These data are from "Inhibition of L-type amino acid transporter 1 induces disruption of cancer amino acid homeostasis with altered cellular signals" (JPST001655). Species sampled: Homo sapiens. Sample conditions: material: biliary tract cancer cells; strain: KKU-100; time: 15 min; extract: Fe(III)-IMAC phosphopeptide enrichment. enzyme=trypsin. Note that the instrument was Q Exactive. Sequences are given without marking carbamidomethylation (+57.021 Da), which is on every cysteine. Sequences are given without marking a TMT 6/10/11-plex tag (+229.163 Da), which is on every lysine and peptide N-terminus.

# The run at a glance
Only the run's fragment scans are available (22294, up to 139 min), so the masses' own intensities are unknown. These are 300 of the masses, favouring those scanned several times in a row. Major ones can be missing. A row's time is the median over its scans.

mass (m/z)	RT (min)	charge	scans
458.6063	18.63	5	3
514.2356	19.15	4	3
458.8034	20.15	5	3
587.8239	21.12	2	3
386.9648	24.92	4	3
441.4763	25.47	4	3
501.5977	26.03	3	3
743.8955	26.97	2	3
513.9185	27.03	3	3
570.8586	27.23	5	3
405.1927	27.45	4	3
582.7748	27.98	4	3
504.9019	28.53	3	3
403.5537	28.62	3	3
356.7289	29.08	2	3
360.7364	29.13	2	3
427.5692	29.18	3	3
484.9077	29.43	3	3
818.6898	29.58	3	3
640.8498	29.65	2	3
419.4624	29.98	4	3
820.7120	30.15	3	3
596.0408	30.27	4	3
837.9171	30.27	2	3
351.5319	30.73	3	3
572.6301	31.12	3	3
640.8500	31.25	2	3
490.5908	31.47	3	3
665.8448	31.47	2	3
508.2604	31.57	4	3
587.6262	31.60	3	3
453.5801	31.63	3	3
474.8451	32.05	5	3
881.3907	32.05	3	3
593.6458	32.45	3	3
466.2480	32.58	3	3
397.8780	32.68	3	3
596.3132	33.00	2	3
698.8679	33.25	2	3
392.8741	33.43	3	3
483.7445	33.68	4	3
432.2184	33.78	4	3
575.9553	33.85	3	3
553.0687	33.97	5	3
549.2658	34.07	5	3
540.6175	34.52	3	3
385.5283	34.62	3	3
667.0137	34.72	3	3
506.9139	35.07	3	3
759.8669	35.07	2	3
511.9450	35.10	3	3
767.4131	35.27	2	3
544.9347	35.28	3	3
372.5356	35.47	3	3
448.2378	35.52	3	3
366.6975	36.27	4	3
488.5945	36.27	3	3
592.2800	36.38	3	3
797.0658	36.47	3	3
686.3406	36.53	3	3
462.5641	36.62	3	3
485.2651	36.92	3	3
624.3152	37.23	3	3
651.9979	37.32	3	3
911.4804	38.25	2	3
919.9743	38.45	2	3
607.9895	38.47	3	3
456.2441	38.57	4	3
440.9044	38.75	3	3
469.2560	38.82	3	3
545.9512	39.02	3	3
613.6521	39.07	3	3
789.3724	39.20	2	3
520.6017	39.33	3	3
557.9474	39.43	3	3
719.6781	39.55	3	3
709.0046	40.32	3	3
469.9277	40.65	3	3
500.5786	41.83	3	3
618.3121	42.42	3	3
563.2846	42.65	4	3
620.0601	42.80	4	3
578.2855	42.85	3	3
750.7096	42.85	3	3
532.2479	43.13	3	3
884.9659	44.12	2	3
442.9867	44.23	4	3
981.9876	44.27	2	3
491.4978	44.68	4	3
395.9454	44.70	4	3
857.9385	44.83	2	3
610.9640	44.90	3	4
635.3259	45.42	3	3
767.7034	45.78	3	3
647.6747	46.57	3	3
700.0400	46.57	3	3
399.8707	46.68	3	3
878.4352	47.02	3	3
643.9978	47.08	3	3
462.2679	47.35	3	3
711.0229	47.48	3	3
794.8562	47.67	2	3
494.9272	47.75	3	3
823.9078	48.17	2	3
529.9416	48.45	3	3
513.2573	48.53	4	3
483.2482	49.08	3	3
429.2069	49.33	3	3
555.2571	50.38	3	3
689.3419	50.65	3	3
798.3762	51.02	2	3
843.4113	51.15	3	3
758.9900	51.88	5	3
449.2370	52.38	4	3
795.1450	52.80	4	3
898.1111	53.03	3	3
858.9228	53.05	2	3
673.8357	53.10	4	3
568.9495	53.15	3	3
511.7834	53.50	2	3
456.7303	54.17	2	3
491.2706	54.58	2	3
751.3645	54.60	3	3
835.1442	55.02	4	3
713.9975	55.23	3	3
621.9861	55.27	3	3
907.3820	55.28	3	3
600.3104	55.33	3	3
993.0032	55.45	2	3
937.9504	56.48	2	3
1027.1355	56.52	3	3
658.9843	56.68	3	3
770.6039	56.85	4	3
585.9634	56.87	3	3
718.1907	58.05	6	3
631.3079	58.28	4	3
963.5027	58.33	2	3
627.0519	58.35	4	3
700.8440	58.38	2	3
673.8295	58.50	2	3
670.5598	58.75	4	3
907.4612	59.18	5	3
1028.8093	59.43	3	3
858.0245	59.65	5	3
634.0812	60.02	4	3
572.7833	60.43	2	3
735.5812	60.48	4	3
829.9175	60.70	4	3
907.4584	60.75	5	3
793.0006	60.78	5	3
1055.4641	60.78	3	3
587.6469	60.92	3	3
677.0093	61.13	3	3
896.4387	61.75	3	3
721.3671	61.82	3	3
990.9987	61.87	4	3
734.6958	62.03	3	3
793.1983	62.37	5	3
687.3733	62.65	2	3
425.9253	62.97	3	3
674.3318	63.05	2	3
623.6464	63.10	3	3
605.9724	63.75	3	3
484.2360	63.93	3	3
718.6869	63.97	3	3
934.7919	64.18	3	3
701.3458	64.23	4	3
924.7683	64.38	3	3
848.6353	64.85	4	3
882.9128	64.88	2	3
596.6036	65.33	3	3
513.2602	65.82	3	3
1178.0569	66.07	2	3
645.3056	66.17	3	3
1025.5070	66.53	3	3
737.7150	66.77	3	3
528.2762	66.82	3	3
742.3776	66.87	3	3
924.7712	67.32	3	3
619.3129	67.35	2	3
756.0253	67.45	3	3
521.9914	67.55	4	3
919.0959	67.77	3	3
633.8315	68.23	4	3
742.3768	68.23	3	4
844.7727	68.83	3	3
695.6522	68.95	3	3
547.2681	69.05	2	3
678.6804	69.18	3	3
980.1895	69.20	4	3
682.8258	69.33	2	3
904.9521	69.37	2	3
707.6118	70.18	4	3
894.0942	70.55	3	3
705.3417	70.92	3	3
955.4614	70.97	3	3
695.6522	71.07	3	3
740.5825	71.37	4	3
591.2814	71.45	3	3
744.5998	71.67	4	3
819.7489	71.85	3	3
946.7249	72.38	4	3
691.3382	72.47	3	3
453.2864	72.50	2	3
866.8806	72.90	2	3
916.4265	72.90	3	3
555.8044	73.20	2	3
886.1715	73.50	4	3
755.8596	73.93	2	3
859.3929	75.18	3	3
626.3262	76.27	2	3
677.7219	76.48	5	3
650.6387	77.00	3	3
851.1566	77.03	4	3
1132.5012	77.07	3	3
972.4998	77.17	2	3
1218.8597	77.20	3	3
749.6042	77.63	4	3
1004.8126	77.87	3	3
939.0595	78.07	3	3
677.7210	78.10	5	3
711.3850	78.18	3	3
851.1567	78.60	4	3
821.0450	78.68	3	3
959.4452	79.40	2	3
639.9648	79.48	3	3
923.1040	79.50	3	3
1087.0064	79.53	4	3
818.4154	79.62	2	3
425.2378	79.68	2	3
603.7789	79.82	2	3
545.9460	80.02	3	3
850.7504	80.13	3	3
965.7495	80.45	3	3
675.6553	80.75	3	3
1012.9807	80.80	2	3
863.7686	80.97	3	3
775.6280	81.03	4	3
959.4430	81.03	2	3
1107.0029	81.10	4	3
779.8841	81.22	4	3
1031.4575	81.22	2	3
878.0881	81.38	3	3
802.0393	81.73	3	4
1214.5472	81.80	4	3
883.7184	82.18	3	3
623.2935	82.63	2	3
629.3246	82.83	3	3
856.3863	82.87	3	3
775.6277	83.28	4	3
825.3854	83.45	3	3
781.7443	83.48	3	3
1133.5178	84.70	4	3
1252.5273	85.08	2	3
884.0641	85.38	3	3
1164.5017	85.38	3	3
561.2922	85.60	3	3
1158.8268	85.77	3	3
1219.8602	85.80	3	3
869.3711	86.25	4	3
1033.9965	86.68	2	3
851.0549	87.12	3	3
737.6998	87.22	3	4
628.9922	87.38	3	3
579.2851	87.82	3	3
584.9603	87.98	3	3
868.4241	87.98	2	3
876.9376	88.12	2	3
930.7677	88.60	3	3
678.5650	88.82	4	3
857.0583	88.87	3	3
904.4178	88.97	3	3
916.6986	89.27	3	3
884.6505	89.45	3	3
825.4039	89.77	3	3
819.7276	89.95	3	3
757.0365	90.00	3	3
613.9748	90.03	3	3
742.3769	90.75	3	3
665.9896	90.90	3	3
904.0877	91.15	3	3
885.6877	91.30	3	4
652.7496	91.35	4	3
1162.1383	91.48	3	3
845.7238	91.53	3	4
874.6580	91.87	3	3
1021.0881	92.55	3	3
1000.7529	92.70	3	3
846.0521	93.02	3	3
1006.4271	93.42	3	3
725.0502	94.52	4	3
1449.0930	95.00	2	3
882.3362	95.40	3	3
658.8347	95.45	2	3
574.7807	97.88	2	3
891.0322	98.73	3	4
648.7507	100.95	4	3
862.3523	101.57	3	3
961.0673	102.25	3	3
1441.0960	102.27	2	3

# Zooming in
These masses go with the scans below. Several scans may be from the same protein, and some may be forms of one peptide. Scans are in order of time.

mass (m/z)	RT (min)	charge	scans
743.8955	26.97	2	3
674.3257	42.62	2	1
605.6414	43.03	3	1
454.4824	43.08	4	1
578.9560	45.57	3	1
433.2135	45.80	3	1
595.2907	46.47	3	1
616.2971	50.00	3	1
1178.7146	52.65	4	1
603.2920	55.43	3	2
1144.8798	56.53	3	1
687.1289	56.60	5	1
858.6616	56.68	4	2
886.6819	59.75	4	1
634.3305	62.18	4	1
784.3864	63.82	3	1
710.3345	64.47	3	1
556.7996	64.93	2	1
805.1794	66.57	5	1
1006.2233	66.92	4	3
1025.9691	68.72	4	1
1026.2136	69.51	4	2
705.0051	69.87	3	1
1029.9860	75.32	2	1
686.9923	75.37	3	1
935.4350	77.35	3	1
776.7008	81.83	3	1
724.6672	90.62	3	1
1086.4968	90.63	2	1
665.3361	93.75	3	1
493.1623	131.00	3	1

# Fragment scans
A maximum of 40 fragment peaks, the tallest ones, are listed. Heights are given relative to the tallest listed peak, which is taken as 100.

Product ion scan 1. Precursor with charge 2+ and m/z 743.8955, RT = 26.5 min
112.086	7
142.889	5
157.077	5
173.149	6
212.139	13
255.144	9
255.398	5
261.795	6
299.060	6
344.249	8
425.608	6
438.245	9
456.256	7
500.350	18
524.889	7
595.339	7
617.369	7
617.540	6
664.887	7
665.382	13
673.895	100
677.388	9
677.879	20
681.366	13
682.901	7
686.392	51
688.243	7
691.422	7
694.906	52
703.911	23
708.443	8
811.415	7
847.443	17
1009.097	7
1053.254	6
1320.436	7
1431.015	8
Proposed peptide: none found

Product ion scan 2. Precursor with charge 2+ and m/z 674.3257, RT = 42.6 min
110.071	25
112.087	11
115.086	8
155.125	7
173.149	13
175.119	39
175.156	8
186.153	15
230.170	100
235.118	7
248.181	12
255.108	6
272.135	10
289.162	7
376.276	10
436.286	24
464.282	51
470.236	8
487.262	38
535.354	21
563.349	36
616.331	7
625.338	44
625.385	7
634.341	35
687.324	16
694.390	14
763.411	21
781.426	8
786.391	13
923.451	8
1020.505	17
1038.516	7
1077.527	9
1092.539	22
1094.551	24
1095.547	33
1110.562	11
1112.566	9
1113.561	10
Proposed peptide: PHVMS(ph)PTNR
Probability: 99%
Protein: Arginine-glutamic acid dipeptide repeats protein (RERE, Q9P2R6)
Matched peaks:
  175.119 y1
  289.162 y2
  487.262 y4
  464.282 b2
  563.349 b3
  694.390 b4
  272.135 y2-NH3
  470.236 y4-NH3
  687.324 y6-H3PO4
  786.391 y7-H3PO4
  923.451 y8-H3PO4
  763.411 b5-H3PO4
  436.286 a2
  535.354 a3
  625.338 precursor-H3PO4²⁺
  110.071 imm H
  112.087 imm R-NH3
  230.170 cleaved tag

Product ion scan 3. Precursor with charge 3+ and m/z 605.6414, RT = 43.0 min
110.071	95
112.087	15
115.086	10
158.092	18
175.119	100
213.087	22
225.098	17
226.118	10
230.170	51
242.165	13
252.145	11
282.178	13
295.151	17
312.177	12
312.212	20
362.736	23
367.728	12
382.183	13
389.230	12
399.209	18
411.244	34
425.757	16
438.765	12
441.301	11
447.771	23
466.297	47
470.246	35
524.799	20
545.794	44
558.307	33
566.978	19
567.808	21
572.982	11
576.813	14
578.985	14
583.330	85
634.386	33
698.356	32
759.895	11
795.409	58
Proposed peptide: PRPAT(ph)STPDLASHR
Probability: 80%
Also possible: PRPATS(ph)TPDLASHR 15%
The doubt is over which residue is modified.
Protein: Tyrosine-protein phosphatase non-receptor type 14 (PTPN14, Q15678)
Matched peaks (first sequence):
  175.119 y1
  312.177 y2
  399.209 y3
  470.246 y4
  583.330 y5
  698.356 y6
  795.409 y7
  242.165 b2²⁺
  158.092 y1-NH3
  295.151 y2-NH3
  382.183 y3-NH3
  466.297 b2-NH3
  282.178 b3-NH3²⁺
  634.386 b4-NH3
  367.728 b5-H3PO4²⁺
  411.244 b6-H3PO4²⁺
  567.808 b9-H3PO4²⁺
  572.982 precursor-H3PO4³⁺
  213.087 int. PD
  225.098 int. SH
  110.071 imm H
  112.087 imm R-NH3
  230.170 cleaved tag

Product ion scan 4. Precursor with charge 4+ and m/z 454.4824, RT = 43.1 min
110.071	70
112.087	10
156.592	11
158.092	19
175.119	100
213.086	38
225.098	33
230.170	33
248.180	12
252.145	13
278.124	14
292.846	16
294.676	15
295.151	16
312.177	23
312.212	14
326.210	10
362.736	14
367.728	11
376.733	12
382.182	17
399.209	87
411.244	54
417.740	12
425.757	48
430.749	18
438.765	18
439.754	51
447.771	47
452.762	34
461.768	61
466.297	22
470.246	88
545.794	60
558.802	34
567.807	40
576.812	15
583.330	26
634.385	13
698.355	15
Proposed peptide: PRPATS(ph)TPDLASHR
Probability: 65%
Also possible: PRPAT(ph)STPDLASHR 20%; PRPATST(ph)PDLASHR 10%
The doubt is over which residue is modified.
Protein: Tyrosine-protein phosphatase non-receptor type 14 (PTPN14, Q15678)
Matched peaks (first sequence):
  175.119 y1
  312.177 y2
  156.592 y2²⁺
  399.209 y3
  470.246 y4
  583.330 y5
  698.355 y6
  326.210 b4²⁺
  376.733 b5²⁺
  158.092 y1-NH3
  295.151 y2-NH3
  382.182 y3-NH3
  466.297 b2-NH3
  634.385 b4-NH3
  367.728 b5-H2O²⁺
  411.244 b6-H3PO4²⁺
  461.768 b7-H3PO4²⁺
  567.807 b9-H3PO4²⁺
  213.086 int. PD
  225.098 int. SH
  110.071 imm H
  112.087 imm R-NH3
  230.170 cleaved tag

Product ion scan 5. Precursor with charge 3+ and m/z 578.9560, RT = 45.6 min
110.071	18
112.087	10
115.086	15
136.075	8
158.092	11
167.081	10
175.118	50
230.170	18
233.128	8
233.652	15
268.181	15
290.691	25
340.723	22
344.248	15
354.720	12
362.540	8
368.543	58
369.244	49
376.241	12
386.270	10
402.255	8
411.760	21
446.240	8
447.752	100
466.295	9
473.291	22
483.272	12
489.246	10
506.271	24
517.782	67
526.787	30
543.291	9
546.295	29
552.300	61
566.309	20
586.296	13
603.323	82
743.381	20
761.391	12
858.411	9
Proposed peptide: RPPQADAS(ph)PPYAR
Probability: 99%
Protein: Zinc finger protein 219 (ZNF219, Q9P2Y4)
Matched peaks:
  175.118 y1
  506.271 y4
  603.323 y5
  386.270 b1
  290.691 b3²⁺
  354.720 b4²⁺
  447.752 b6²⁺
  483.272 b7²⁺
  158.092 y1-NH3
  489.246 y4-NH3
  586.296 y5-NH3
  743.381 y7-H3PO4
  858.411 y8-H3PO4
  466.295 b2-NH3
  233.652 b2-NH3²⁺
  517.782 b8-H3PO4²⁺
  566.309 b9-H3PO4²⁺
  546.295 precursor-H3PO4³⁺
  112.087 imm R-NH3
  136.075 imm Y
  230.170 cleaved tag

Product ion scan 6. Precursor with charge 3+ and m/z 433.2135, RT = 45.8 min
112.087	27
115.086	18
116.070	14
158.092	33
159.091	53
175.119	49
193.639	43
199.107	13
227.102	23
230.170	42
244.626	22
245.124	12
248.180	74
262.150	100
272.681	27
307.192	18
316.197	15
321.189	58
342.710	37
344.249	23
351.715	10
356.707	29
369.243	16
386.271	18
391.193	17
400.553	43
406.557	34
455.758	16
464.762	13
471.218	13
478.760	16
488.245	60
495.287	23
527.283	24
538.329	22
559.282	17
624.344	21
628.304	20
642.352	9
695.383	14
Proposed peptide: RWS(ph)APESR
Probability: 99%
Protein: Ataxin-1 (ATXN1, P54253)
Matched peaks:
  175.119 y1
  262.150 y2
  391.193 y3
  488.245 y4
  244.626 y4²⁺
  559.282 y5
  386.271 b1
  193.639 b1²⁺
  158.092 y1-NH3
  245.124 y2-NH3
  471.218 y4-NH3
  628.304 y6-H3PO4
  321.189 b3-H3PO4²⁺
  356.707 b4-H3PO4²⁺
  400.553 precursor-H3PO4³⁺
  199.107 int. PE-CO
  227.102 int. PE
  112.087 imm R-NH3
  159.091 imm W
  230.170 cleaved tag

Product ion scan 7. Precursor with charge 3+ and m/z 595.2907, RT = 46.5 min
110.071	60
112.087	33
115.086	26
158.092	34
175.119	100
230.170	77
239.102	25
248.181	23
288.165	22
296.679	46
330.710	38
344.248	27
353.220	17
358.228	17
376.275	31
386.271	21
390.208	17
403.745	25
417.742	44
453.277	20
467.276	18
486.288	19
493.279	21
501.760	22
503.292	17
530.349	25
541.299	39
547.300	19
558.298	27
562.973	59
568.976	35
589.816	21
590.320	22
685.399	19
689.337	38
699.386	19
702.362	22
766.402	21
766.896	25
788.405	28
Proposed peptide: RHS(ph)LEVMNSM(ox)VR
Probability: 95%
Protein: Tyrosine-protein phosphatase non-receptor type 14 (PTPN14, Q15678)
Matched peaks:
  175.119 y1
  386.271 b1
  158.092 y1-NH3
  558.298 y5-CH4SO
  689.337 y6-CH4SO
  788.405 y7-CH4SO
  296.679 b3-H3PO4²⁺
  353.220 b4-H3PO4²⁺
  417.742 b5-H3PO4²⁺
  467.276 b6-H3PO4²⁺
  589.816 b8-H3PO4²⁺
  110.071 imm H
  112.087 imm R-NH3
  230.170 cleaved tag
  590.320 b8-H3PO4²⁺ 13C

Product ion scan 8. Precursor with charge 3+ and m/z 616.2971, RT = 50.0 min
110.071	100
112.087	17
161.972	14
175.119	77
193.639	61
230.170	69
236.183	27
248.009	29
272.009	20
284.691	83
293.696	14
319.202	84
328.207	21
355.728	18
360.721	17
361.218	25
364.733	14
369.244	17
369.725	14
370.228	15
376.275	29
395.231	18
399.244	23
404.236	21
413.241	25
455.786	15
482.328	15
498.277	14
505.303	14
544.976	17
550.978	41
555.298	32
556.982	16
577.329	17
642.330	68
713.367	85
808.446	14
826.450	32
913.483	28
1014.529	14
Proposed peptide: RLS(ph)S(ph)TSLASGHSVR
Probability: 65%
Also possible: RLS(ph)ST(ph)SLASGHSVR 20%; RLSS(ph)T(ph)SLASGHSVR 10%
The doubt is over which residue is modified.
Protein: Serine/threonine-protein kinase D2 (PRKD2, Q9BZL6)
Matched peaks (first sequence):
  175.119 y1
  361.218 y3
  498.277 y4
  555.298 y5
  642.330 y6
  713.367 y7
  826.450 y8
  913.483 y9
  1014.529 y10
  193.639 b1²⁺
  808.446 y8-H2O
  482.328 b2-NH3
  284.691 b3-H3PO4²⁺
  110.071 imm H
  112.087 imm R-NH3
  230.170 cleaved tag

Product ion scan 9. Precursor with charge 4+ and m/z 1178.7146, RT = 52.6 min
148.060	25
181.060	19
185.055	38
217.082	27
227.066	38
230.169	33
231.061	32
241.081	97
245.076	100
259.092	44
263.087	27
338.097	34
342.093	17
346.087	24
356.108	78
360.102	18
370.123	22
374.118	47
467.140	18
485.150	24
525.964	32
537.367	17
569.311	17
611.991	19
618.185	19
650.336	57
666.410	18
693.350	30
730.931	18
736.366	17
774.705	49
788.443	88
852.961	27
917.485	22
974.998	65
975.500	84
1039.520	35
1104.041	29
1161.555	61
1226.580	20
Proposed peptide: unassigned

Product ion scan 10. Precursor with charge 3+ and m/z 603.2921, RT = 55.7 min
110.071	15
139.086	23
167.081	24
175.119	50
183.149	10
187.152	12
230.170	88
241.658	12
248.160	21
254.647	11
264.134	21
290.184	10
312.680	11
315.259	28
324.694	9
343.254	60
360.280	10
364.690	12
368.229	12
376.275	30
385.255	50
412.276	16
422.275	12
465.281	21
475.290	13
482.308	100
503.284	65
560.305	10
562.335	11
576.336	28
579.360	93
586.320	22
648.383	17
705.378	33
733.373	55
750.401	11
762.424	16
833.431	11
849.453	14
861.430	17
Proposed peptide: ICTEQSNS(ph)PPPIR
Probability: 99%
Protein: Tyrosine-protein phosphatase non-receptor type 14 (PTPN14, Q15678)
Matched peaks:
  175.119 y1
  385.255 y3
  482.308 y4
  241.658 y4²⁺
  579.360 y5
  290.184 y5²⁺
  343.254 b1
  503.284 b2
  733.373 b4
  861.430 b5
  368.229 y3-NH3
  465.281 y4-NH3
  562.335 y5-NH3
  648.383 y6-H3PO4
  324.694 y6-H3PO4²⁺
  762.424 y7-H3PO4
  849.453 y8-H3PO4
  586.320 b3-H2O
  315.259 a1
  475.290 a2
  576.336 a3
  705.378 a4
  833.431 a5
  230.170 cleaved tag

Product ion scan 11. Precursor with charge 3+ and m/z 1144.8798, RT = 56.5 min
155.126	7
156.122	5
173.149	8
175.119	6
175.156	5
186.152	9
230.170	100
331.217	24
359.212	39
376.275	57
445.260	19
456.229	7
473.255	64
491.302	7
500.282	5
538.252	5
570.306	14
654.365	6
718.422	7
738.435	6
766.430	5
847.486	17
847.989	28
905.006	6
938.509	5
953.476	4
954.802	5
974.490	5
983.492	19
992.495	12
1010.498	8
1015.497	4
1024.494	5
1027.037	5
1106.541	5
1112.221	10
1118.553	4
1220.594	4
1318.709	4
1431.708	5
Proposed peptide: ENPPVEDS(ph)SDEDDKRNQGNLYDK as its M+1 isotope
Probability: 55%
Also possible: ENPPVEDSS(ph)DEDDKRNQGNLYDK as its M+1 isotope 45%
The doubt is over which residue is modified.
Protein: Dolichyl-diphosphooligosaccharide--protein glycosyltransferase subunit STT3B (STT3B, Q8TCJ2)
Matched peaks (first sequence):
  376.275 y1
  491.302 y2
  654.365 y3
  938.509 y6
  847.486 y10²⁺
  905.006 y11²⁺
  1027.037 y13²⁺
  359.212 b1
  473.255 b2
  570.306 b3
  766.430 b5
  1010.498 b7
  1318.709 y9-H2O
  456.229 b2-NH3
  992.495 b7-H2O
  331.217 a1
  445.260 a2
  738.435 a5
  538.252 int. PPVED
  230.170 cleaved tag
  847.989 y10²⁺ 13C

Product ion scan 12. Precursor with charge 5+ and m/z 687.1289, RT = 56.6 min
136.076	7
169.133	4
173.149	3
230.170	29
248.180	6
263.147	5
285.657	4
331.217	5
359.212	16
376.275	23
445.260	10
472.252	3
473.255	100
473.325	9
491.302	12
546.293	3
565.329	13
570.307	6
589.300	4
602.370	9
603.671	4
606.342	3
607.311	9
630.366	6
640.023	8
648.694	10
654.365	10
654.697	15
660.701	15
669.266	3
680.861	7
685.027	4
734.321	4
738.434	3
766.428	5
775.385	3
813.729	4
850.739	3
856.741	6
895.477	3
Proposed peptide: ENPPVEDS(ph)SDEDDKRNQGNLYDK
Probability: 50%
Also possible: ENPPVEDSS(ph)DEDDKRNQGNLYDK 40%; ENPPVEDSSDEDDKRNQGNLY(ph)DK 5%
The doubt is over which residue is modified.
Protein: Dolichyl-diphosphooligosaccharide--protein glycosyltransferase subunit STT3B (STT3B, Q8TCJ2)
Matched peaks (first sequence):
  376.275 y1
  491.302 y2
  654.365 y3
  565.329 y10³⁺
  603.671 y11³⁺
  685.027 y13³⁺
  359.212 b1
  473.255 b2
  570.307 b3
  766.428 b5
  895.477 b6
  331.217 a1
  445.260 a2
  738.434 a5
  136.076 imm Y
  230.170 cleaved tag

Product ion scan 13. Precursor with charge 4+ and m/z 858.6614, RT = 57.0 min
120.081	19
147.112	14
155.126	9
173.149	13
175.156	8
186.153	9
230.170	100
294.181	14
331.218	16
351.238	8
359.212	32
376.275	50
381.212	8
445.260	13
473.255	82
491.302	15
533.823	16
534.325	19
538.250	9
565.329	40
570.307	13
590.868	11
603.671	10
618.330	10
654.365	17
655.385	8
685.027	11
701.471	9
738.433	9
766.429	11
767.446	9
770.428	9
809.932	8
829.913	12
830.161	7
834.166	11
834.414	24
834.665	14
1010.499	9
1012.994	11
Proposed peptide: ENPPVEDSS(ph)DEDDKRNQGNLYDK
Probability: 50%
Also possible: ENPPVEDS(ph)SDEDDKRNQGNLYDK 45%
The doubt is over which residue is modified.
Protein: Dolichyl-diphosphooligosaccharide--protein glycosyltransferase subunit STT3B (STT3B, Q8TCJ2)
Matched peaks (first sequence):
  376.275 y1
  491.302 y2
  654.365 y3
  767.446 y4
  565.329 y10³⁺
  603.671 y11³⁺
  685.027 y13³⁺
  359.212 b1
  473.255 b2
  570.307 b3
  766.429 b5
  1010.499 b7
  331.218 a1
  445.260 a2
  738.433 a5
  834.166 precursor-H3PO4⁴⁺
  294.181 int. PPV
  538.250 int. PPVED
  230.170 cleaved tag
  834.414 precursor-H3PO4⁴⁺ 13C
  834.665 precursor-H3PO4⁴⁺ 13C2

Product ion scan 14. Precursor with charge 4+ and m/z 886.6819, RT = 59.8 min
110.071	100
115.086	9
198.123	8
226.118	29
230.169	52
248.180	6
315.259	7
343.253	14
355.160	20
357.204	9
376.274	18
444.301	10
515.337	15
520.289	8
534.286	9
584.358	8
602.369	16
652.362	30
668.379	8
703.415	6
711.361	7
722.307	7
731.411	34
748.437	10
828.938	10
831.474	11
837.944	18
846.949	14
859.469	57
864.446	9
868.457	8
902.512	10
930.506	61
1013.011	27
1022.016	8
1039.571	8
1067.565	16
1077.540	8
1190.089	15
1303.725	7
Proposed peptide: LTASEQAHPQEPAESAHEPRLS(ph)AEYEK
Probability: 95%
Protein: A-kinase anchor protein 12 (AKAP12, Q02952)
Matched peaks:
  376.274 y1
  668.379 y3
  868.457 y5
  343.253 b1
  444.301 b2
  515.337 b3
  602.369 b4
  731.411 b5
  859.469 b6
  930.506 b7
  1067.565 b8
  534.286 b8²⁺
  711.361 b11²⁺
  1303.725 y9-H3PO4
  652.362 y9-H3PO4²⁺
  864.446 y13-H3PO4²⁺
  1013.011 y16-H3PO4²⁺
  1077.540 y17-H3PO4²⁺
  584.358 b4-H2O
  315.259 a1
  703.415 a5
  831.474 a6
  902.512 a7
  1039.571 a8
  198.123 int. PQ-CO
  226.118 int. PQ
  355.160 int. PQE
  110.071 imm H
  230.169 cleaved tag

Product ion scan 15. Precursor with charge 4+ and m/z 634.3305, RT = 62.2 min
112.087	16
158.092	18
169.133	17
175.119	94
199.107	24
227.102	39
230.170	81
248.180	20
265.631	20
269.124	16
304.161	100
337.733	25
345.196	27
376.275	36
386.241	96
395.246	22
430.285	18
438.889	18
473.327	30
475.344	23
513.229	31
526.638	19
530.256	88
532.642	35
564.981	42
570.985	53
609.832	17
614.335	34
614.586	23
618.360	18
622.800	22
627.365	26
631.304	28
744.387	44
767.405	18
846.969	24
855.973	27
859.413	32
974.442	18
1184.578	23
Proposed peptide: DKS(ph)PVREPIDNLTPEER as its M+1 isotope
Probability: 85%
Also possible: other 15%
Protein: RNA-binding protein 39 (RBM39, Q14498)
Matched peaks:
  175.119 y1
  304.161 y2
  530.256 y4
  265.631 y4²⁺
  631.304 y5
  744.387 y6
  345.196 b1
  158.092 y1-NH3
  513.229 y4-NH3
  386.241 b3-H3PO4²⁺
  199.107 int. TP
  227.102 int. EP
  112.087 imm R-NH3
  230.170 cleaved tag

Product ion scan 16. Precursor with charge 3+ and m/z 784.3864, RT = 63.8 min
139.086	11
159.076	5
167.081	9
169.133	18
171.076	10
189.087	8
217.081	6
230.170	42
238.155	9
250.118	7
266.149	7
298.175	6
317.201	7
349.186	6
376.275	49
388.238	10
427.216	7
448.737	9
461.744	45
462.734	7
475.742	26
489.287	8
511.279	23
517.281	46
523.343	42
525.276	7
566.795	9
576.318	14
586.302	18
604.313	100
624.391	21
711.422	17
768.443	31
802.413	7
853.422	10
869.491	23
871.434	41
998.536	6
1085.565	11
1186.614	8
Proposed peptide: SAESPTS(ph)PVTSETGSTFK
Probability: 95%
Protein: A-kinase anchor protein 12 (AKAP12, Q02952)
Matched peaks:
  376.275 y1
  523.343 y2
  624.391 y3
  711.422 y4
  768.443 y5
  869.491 y6
  998.536 y7
  1085.565 y8
  1186.614 y9
  317.201 b1
  388.238 b2
  517.281 b3
  604.313 b4
  802.413 b6
  586.302 b4-H2O
  871.434 b7-H3PO4
  489.287 a3
  576.318 a4
  159.076 int. TG
  171.076 int. TS-H2O
  189.087 int. TS
  217.081 int. ES
  298.175 int. PVT
  230.170 cleaved tag

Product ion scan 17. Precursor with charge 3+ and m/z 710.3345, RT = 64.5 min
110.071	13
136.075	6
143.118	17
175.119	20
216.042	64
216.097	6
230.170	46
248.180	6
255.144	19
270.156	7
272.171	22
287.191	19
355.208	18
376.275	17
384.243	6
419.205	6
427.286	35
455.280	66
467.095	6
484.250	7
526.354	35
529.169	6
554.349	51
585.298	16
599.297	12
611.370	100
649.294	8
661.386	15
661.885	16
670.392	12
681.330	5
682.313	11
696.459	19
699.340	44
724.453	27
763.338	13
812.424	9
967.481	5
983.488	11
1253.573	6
Proposed peptide: PAVGIY(ph)NDNINTEM(ox)PR
Probability: 85%
Also possible: other 15%
Protein: CUB domain-containing protein 1 (CDCP1, Q9H5V8)
Matched peaks:
  175.119 y1
  272.171 y2
  419.205 y3
  649.294 y5
  763.338 y6
  554.349 b4
  1253.573 b9
  255.144 y2-NH3
  355.208 y3-CH4SO
  484.250 y4-CH4SO
  585.298 y5-CH4SO
  699.340 y6-CH4SO
  812.424 y7-CH4SO
  526.354 a4
  136.075 imm Y
  216.042 imm Y(ph)
  230.170 cleaved tag

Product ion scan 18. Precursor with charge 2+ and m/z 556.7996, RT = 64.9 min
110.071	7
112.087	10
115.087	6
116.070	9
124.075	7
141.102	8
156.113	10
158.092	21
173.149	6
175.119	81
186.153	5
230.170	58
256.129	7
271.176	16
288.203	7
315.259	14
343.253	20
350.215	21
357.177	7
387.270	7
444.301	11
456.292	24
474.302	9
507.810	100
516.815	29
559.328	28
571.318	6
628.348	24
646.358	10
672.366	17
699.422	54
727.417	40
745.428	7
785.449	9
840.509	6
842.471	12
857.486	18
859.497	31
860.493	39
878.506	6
Proposed peptide: LTDS(ph)VLR
Probability: 99%
Protein: WD repeat-containing protein 82 (WDR82, Q6UXN9)
Matched peaks:
  175.119 y1
  288.203 y2
  387.270 y3
  343.253 b1
  444.301 b2
  559.328 b3
  158.092 y1-NH3
  271.176 y2-NH3
  456.292 y4-H3PO4
  571.318 y5-H3PO4
  672.366 y6-H3PO4
  628.348 b4-H3PO4
  727.417 b5-H3PO4
  840.509 b6-H3PO4
  315.259 a1
  507.810 precursor-H3PO4²⁺
  112.087 imm R-NH3
  230.170 cleaved tag

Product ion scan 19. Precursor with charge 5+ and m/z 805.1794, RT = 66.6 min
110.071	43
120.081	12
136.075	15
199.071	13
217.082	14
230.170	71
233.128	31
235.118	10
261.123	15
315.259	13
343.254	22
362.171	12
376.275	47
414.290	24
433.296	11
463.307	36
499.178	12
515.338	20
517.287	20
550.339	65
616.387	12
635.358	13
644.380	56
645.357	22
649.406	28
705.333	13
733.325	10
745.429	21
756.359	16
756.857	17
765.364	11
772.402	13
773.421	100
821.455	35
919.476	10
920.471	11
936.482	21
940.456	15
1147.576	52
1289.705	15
Proposed peptide: LATEEPPPRS(ph)PPESESEPYTFSHPNN(deam)GDVSSK
Probability: 90%
Protein: CUB domain-containing protein 1 (CDCP1, Q9H5V8)
Matched peaks:
  376.275 y1
  463.307 y2
  550.339 y3
  649.406 y4
  821.455 y6
  936.482 y7
  1147.576 y9
  940.456 y15²⁺
  343.254 b1
  414.290 b2
  515.338 b3
  644.380 b4
  773.421 b5
  1289.705 b10-H3PO4
  645.357 b10-H3PO4²⁺
  315.259 a1
  616.387 a4
  745.429 a5
  199.071 int. ES-H2O
  217.082 int. ES
  233.128 int. PY-CO
  235.118 int. HP
  261.123 int. PY
  362.171 int. PYT
  499.178 int. PNN(deam)GD
  733.325 int. PYTFSH
  110.071 imm H
  120.081 imm F
  136.075 imm Y
  230.170 cleaved tag

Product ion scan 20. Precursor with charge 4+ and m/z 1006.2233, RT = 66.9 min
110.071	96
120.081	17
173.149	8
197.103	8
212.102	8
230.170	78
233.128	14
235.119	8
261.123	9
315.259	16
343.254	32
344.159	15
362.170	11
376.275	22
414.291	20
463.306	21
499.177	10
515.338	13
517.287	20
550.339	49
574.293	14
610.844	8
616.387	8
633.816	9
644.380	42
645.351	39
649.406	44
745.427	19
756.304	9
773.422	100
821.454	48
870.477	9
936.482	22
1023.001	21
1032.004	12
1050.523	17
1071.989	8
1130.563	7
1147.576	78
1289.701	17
The same neutral mass as scan 19, in a different charge state and at about the same time. A modification may sit on another residue here, which would move the fragments between the two sites. Shared peaks include that scan's b5, y1, y2, y3, y4, y6, y7 and y9.
Proposed peptide: LATEEPPPRSPPESESEPY(ph)TFSHPNN(deam)GDVSSK
Probability: 90%
Protein: CUB domain-containing protein 1 (CDCP1, Q9H5V8)
Matched peaks:
  376.275 y1
  463.306 y2
  550.339 y3
  649.406 y4
  821.454 y6
  936.482 y7
  1050.523 y8
  1147.576 y9
  574.293 y9²⁺
  343.254 b1
  414.291 b2
  515.338 b3
  644.380 b4
  773.422 b5
  870.477 b6
  610.844 b9²⁺
  1032.004 b17²⁺
  633.816 y10-H2O²⁺
  1289.701 b10-H2O
  645.351 b10-H2O²⁺
  1023.001 b17-H2O²⁺
  315.259 a1
  616.387 a4
  745.427 a5
  212.102 int. PN
  235.119 int. HP
  499.177 int. PNN(deam)GD
  110.071 imm H
  120.081 imm F
  230.170 cleaved tag

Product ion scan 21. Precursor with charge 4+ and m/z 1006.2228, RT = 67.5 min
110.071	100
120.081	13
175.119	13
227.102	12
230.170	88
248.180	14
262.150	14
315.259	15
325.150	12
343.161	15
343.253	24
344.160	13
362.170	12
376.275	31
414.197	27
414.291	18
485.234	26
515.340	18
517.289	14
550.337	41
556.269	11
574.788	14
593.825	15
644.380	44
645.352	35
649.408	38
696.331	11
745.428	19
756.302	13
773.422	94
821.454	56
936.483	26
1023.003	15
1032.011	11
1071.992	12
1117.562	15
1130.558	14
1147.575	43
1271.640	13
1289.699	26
The same neutral mass as scan 19, at another charge. The peaks in common include that scan's b4, b5, y1, y3, y4, y6, y7 and y9.
Proposed peptide: LATEEPPPRS(ph)PPESESEPYTFSHPNN(deam)GDVSSK
Probability: 90%
Protein: CUB domain-containing protein 1 (CDCP1, Q9H5V8)
Matched peaks:
  376.275 y1
  550.337 y3
  649.408 y4
  821.454 y6
  936.483 y7
  1147.575 y9
  343.253 b1
  414.291 b2
  515.340 b3
  644.380 b4
  773.422 b5
  1071.992 b17²⁺
  1130.558 y9-NH3
  1289.699 b10-H3PO4
  645.352 b10-H3PO4²⁺
  1023.003 b17-H3PO4²⁺
  315.259 a1
  745.428 a5
  227.102 int. EP
  344.160 int. PYT-H2O
  362.170 int. PYT
  110.071 imm H
  120.081 imm F
  230.170 cleaved tag

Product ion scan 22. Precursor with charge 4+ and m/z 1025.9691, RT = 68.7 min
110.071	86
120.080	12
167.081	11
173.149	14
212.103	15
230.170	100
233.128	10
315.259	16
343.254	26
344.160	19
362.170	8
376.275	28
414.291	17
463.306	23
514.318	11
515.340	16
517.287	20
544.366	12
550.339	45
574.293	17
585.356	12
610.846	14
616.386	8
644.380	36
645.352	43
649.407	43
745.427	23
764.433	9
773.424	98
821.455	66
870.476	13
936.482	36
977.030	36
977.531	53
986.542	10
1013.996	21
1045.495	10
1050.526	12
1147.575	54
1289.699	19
Proposed peptide: LATEEPPPRS(ph)PPESESEPYTFS(ph)HPNNGDVSSK
Probability: 20%
Also possible: LATEEPPPRS(ph)PPES(ph)ESEPYTFSHPNNGDVSSK 20%; LATEEPPPRS(ph)PPESES(ph)EPYTFSHPNNGDVSSK 20%; LATEEPPPRS(ph)PPESESEPYT(ph)FSHPNNGDVSSK 15%; other 25%
The doubt is over which residue is modified.
Protein: CUB domain-containing protein 1 (CDCP1, Q9H5V8), if the peptide is right
Matched peaks (first sequence):
  376.275 y1
  463.306 y2
  550.339 y3
  649.407 y4
  764.433 y5
  821.455 y6
  343.254 b1
  414.291 b2
  515.340 b3
  644.380 b4
  773.424 b5
  870.476 b6
  610.846 b9²⁺
  1289.699 b10-H3PO4
  645.352 b10-H3PO4²⁺
  315.259 a1
  616.386 a4
  745.427 a5
  212.103 int. PN
  344.160 int. PYT-H2O
  362.170 int. PYT
  110.071 imm H
  120.080 imm F
  230.170 cleaved tag

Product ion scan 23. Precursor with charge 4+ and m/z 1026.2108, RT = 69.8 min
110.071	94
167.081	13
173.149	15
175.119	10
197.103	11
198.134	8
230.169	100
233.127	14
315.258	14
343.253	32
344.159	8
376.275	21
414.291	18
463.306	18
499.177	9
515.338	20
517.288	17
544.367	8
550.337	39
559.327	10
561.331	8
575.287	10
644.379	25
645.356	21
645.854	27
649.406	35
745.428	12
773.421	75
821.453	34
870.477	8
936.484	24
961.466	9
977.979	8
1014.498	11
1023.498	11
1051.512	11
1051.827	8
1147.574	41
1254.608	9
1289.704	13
Against scan 20, the neutral mass is about 79.95 Da heavier. Shared peaks include that scan's b6, y1, y2, y3, y4, y6, y7 and y9.
Proposed peptide: LATEEPPPRS(ph)PPES(ph)ESEPYTFSHPNN(deam)GDVSSK
Probability: 90%
Protein: CUB domain-containing protein 1 (CDCP1, Q9H5V8)
Matched peaks:
  376.275 y1
  463.306 y2
  550.337 y3
  649.406 y4
  821.453 y6
  936.484 y7
  1147.574 y9
  343.253 b1
  414.291 b2
  515.338 b3
  644.379 b4
  773.421 b5
  870.477 b6
  1289.704 b10-H3PO4
  645.356 b10-H3PO4²⁺
  315.258 a1
  745.428 a5
  499.177 int. PNN(deam)GD
  110.071 imm H
  230.169 cleaved tag
  645.854 b10-H3PO4²⁺ 13C

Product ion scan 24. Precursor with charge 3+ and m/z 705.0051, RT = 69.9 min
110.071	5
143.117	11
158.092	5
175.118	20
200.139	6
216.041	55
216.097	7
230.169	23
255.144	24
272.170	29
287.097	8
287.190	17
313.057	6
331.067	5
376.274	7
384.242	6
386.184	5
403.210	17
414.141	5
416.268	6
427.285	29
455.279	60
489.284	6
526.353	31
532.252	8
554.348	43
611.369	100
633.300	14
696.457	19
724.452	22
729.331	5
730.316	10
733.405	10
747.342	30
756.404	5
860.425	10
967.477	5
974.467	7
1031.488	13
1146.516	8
Relative to scan 17, this peptide measures about 15.99 Da lighter. Recurring here: scan 17's b4, y1 and y2. Moved by the same mass: scan 17's y3 to 403.210, y5 to 633.300, y6 to 747.342.
Proposed peptide: PAVGIY(ph)NDNINTEMPR
Probability: 98%
Protein: CUB domain-containing protein 1 (CDCP1, Q9H5V8)
Matched peaks:
  175.118 y1
  272.170 y2
  403.210 y3
  532.252 y4
  633.300 y5
  747.342 y6
  860.425 y7
  974.467 y8
  554.348 b4
  158.092 y1-NH3
  255.144 y2-NH3
  386.184 y3-NH3
  729.331 y6-H2O
  730.316 y6-NH3
  526.353 a4
  414.141 int. GIY(ph)
  216.041 imm Y(ph)
  230.169 cleaved tag

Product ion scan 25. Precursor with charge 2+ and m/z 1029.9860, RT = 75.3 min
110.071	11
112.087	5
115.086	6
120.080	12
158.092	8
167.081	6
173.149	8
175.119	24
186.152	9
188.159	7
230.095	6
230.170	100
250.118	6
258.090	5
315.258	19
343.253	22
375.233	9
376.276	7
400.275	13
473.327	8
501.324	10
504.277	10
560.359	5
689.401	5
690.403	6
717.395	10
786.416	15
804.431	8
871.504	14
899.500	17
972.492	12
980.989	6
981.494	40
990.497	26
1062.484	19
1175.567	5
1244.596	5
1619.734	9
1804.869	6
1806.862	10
Proposed peptide: LGTSES(ph)LPCTAEELSR
Probability: 98%
Protein: Serine/threonine-protein kinase D2 (PRKD2, Q9BZL6)
Matched peaks:
  175.119 y1
  375.233 y3
  504.277 y4
  1062.484 y9
  1175.567 y10
  343.253 b1
  400.275 b2
  501.324 b3
  717.395 b5
  158.092 y1-NH3
  1244.596 y11-H3PO4
  786.416 b6-H3PO4
  899.500 b7-H3PO4
  315.258 a1
  473.327 a3
  689.401 a5
  980.989 precursor-H3PO4²⁺
  112.087 imm R-NH3
  230.170 cleaved tag

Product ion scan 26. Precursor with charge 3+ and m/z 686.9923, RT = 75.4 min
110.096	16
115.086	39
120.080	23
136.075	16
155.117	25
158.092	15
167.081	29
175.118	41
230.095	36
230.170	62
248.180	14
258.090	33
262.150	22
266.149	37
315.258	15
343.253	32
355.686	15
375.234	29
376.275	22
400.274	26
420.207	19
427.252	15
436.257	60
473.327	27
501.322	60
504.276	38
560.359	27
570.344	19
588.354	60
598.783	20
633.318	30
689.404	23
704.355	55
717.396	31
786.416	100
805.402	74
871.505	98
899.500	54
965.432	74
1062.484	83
Same neutral mass as scan 25, in a different charge state and at about the same time. The peaks in common include that scan's b1, b2, b3, b5, y1, y3, y4 and y9.
Proposed peptide: LGTSES(ph)LPCTAEELSR
Probability: 99%
Protein: Serine/threonine-protein kinase D2 (PRKD2, Q9BZL6)
Matched peaks:
  175.118 y1
  262.150 y2
  375.234 y3
  504.276 y4
  633.318 y5
  704.355 y6
  805.402 y7
  965.432 y8
  1062.484 y9
  343.253 b1
  400.274 b2
  501.322 b3
  588.354 b4
  717.396 b5
  158.092 y1-NH3
  570.344 b4-H2O
  786.416 b6-H3PO4
  899.500 b7-H3PO4
  315.258 a1
  473.327 a3
  560.359 a4
  689.404 a5
  230.095 int. PC-CO
  258.090 int. PC
  230.170 cleaved tag

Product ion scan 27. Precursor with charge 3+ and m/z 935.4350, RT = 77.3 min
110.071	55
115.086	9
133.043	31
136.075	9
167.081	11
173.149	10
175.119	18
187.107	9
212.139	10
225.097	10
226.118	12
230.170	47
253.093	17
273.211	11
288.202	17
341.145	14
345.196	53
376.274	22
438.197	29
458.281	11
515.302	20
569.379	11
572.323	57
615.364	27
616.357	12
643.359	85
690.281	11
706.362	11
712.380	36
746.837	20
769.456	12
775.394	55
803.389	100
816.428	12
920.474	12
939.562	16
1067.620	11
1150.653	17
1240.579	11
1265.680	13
Proposed peptide: DLGGACPPQDHDM(ox)QGLAERIS(ph)VL
Probability: 99%
Protein: Serine/threonine-protein kinase D2 (PRKD2, Q9BZL6)
Matched peaks:
  345.196 b1
  458.281 b2
  515.302 b3
  572.323 b4
  643.359 b5
  803.389 b6
  1240.579 b10
  746.837 b12²⁺
  569.379 y5-H3PO4
  769.456 y7-H3PO4
  939.562 y9-H3PO4
  1067.620 y10-H3PO4
  615.364 a5
  775.394 a6
  225.097 int. DH-CO
  226.118 int. PQ
  253.093 int. DH
  341.145 int. PQD
  438.197 int. PPQD
  690.281 int. PPQDHD
  110.071 imm H
  133.043 imm C(cam)
  230.170 cleaved tag

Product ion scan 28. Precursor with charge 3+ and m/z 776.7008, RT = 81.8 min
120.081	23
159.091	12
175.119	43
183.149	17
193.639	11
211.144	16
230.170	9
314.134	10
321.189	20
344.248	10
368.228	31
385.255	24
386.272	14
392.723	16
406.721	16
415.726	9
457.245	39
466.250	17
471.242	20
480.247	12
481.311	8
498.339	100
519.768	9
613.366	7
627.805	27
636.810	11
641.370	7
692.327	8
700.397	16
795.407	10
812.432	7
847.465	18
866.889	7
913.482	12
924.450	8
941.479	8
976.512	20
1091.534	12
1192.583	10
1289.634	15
Proposed peptide: RWS(ph)GNEPTDEFSDLPLR
Probability: 99%
Protein: DISP complex protein LRCH3 (LRCH3, Q96II8)
Matched peaks:
  175.119 y1
  385.255 y3
  498.339 y4
  613.366 y5
  700.397 y6
  847.465 y7
  976.512 y8
  1091.534 y9
  1192.583 y10
  1289.634 y11
  386.272 b1
  193.639 b1²⁺
  368.228 y3-NH3
  481.311 y4-NH3
  415.726 y7-NH3²⁺
  480.247 y8-NH3²⁺
  636.810 y11-NH3²⁺
  641.370 b3-H3PO4
  321.189 b3-H3PO4²⁺
  812.432 b5-H3PO4
  406.721 b5-H3PO4²⁺
  941.479 b6-H3PO4
  471.242 b6-H3PO4²⁺
  519.768 b7-H3PO4²⁺
  627.805 b9-H3PO4²⁺
  692.327 b10-H3PO4²⁺
  866.889 b13-H3PO4²⁺
  183.149 int. LP-CO
  211.144 int. LP
  314.134 int. PTD
  120.081 imm F
  159.091 imm W
  230.170 cleaved tag

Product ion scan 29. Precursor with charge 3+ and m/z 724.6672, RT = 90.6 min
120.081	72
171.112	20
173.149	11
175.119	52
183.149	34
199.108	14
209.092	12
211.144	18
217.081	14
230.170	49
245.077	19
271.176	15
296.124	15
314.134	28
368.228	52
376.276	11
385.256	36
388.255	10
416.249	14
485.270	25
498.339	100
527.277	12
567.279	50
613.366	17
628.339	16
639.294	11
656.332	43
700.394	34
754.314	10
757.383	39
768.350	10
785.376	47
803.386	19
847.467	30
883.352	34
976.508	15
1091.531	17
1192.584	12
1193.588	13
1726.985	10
Relative to scan 28, the neutral mass is about 156.10 Da lighter. The peaks in common include scan 28's y3, y4, y5, y6, y7, y8, y9 and y10.
Proposed peptide: WS(ph)GNEPTDEFSDLPLR
Probability: 99%
Protein: DISP complex protein LRCH3 (LRCH3, Q96II8)
Matched peaks:
  175.119 y1
  385.256 y3
  498.339 y4
  613.366 y5
  700.394 y6
  847.467 y7
  976.508 y8
  1091.531 y9
  1192.584 y10
  416.249 b1
  754.314 b4
  883.352 b5
  271.176 y2-NH3
  368.228 y3-NH3
  485.270 b2-H3PO4
  656.332 b4-H3PO4
  785.376 b5-H3PO4
  388.255 a1
  171.112 int. PT-CO
  183.149 int. LP-CO
  199.108 int. PT
  211.144 int. LP
  217.081 int. TD
  245.077 int. DE
  296.124 int. PTD-H2O
  314.134 int. PTD
  120.081 imm F
  230.170 cleaved tag
  1193.588 y10 13C

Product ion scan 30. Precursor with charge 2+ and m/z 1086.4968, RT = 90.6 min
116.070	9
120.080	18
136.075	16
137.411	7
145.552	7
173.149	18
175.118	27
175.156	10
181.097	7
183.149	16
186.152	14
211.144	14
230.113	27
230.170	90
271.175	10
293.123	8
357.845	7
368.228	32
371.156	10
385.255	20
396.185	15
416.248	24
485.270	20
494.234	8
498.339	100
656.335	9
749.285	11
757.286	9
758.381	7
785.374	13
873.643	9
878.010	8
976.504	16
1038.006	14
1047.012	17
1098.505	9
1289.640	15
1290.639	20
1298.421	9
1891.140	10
The same neutral mass as scan 29, in a different charge state and at about the same time. The peaks in common include that scan's b1, y1, y3, y4 and y8.
Proposed peptide: WS(ph)GNEPTDEFSDLPLR
Probability: 99%
Protein: DISP complex protein LRCH3 (LRCH3, Q96II8)
Matched peaks:
  175.118 y1
  385.255 y3
  498.339 y4
  976.504 y8
  1289.640 y11
  416.248 b1
  271.175 y2-NH3
  368.228 y3-NH3
  485.270 b2-H3PO4
  656.335 b4-H3PO4
  785.374 b5-H3PO4
  1098.505 b8-H3PO4
  183.149 int. LP-CO
  211.144 int. LP
  120.080 imm F
  230.170 cleaved tag
  1290.639 y11 13C

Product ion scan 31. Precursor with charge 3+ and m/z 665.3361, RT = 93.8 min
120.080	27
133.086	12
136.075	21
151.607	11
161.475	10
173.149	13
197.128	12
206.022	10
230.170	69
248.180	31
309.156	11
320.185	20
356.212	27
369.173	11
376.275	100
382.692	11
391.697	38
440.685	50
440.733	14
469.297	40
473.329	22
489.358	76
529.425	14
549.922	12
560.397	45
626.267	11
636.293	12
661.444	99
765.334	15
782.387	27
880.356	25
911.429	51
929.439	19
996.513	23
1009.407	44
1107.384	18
Proposed peptide: GS(ph)IS(ph)EDELITAIK
Probability: 99%
Protein: Reticulon-1 (RTN1, Q16799)
Matched peaks:
  376.275 y1
  489.358 y2
  560.397 y3
  661.444 y4
  1107.384 b7
  356.212 b2-H3PO4
  469.297 b3-H3PO4
  636.293 b4-H3PO4
  765.334 b5-H3PO4
  880.356 b6-H3PO4
  1009.407 b7-H3PO4
  230.170 cleaved tag

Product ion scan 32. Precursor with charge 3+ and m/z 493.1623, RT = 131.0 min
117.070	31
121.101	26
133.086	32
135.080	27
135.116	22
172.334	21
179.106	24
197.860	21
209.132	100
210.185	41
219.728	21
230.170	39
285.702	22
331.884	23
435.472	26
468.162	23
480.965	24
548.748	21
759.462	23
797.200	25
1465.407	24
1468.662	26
Proposed peptide: no confident match

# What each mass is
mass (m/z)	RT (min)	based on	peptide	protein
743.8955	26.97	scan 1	not assigned	-
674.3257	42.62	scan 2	PHVMS(ph)PTNR	RERE
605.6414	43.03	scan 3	PRPAT(ph)STPDLASHR (site uncertain)	PTPN14
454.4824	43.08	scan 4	PRPATS(ph)TPDLASHR (site uncertain)	PTPN14
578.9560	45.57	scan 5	RPPQADAS(ph)PPYAR	ZNF219
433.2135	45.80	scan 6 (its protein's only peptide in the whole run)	RWS(ph)APESR	ATXN1 (rests on one peptide)
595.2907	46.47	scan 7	RHS(ph)LEVMNSM(ox)VR	PTPN14
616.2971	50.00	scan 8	RLS(ph)S(ph)TSLASGHSVR (site uncertain)	PRKD2
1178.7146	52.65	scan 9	not assigned	-
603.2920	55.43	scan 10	ICTEQSNS(ph)PPPIR	PTPN14
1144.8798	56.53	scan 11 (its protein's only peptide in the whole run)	ENPPVEDS(ph)SDEDDKRNQGNLYDK as its M+1 isotope (site uncertain)	STT3B (rests on one peptide)
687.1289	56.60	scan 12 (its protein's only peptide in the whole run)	ENPPVEDS(ph)SDEDDKRNQGNLYDK (site uncertain)	STT3B (rests on one peptide)
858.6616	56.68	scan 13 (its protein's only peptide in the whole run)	ENPPVEDSS(ph)DEDDKRNQGNLYDK (site uncertain)	STT3B (rests on one peptide)
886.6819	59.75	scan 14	LTASEQAHPQEPAESAHEPRLS(ph)AEYEK	AKAP12
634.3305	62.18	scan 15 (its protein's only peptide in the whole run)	DKS(ph)PVREPIDNLTPEER as its M+1 isotope	RBM39 (rests on one peptide)
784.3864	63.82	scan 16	SAESPTS(ph)PVTSETGSTFK	AKAP12
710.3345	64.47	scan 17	PAVGIY(ph)NDNINTEM(ox)PR	CDCP1
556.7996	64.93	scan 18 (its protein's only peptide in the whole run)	LTDS(ph)VLR	WDR82 (rests on one peptide)
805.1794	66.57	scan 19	LATEEPPPRS(ph)PPESESEPYTFSHPNN(deam)GDVSSK	CDCP1
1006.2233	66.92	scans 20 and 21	LATEEPPPRS(ph)PPESESEPYTFSHPNN(deam)GDVSSK	CDCP1
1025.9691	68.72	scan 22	LATEEPPPRS(ph)PPESESEPYTFS(ph)HPNNGDVSSK (only a guess)	CDCP1, if the peptide is right
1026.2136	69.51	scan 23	LATEEPPPRS(ph)PPES(ph)ESEPYTFSHPNN(deam)GDVSSK	CDCP1
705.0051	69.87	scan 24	PAVGIY(ph)NDNINTEMPR	CDCP1
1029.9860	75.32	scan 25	LGTSES(ph)LPCTAEELSR	PRKD2
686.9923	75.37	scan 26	LGTSES(ph)LPCTAEELSR	PRKD2
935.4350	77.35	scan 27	DLGGACPPQDHDM(ox)QGLAERIS(ph)VL	PRKD2
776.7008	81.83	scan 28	RWS(ph)GNEPTDEFSDLPLR	LRCH3
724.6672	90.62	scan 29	WS(ph)GNEPTDEFSDLPLR	LRCH3
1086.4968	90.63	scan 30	WS(ph)GNEPTDEFSDLPLR	LRCH3
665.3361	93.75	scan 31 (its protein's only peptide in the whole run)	GS(ph)IS(ph)EDELITAIK	RTN1 (rests on one peptide)
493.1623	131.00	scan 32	not assigned	-

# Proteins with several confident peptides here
- Scans 3, 4, 7 and 10: 3 peptides of Tyrosine-protein phosphatase non-receptor type 14 (PTPN14, Q15678). These scans cover residues 307-319, 573-586 and 640-651 of its 1187 residues.
- Scans 8, 25, 26 and 27: 3 peptides of Serine/threonine-protein kinase D2 (PRKD2, Q9BZL6). These scans cover residues 195-224 and 856-878 of its 878 residues.
- Scans 14 and 16: 2 peptides of A-kinase anchor protein 12 (AKAP12, Q02952). These scans cover residues 280-297 and 350-376 of its 1782 residues.
- Scans 17, 19, 20, 21, 23 and 24: 2 peptides of CUB domain-containing protein 1 (CDCP1, Q9H5V8). These scans cover residues 702-717 and 788-819 of its 836 residues. Scan 22 may belong here too.
- Scans 28, 29 and 30: 2 peptides of DISP complex protein LRCH3 (LRCH3, Q96II8). These scans cover residues 322-338 of its 777 residues.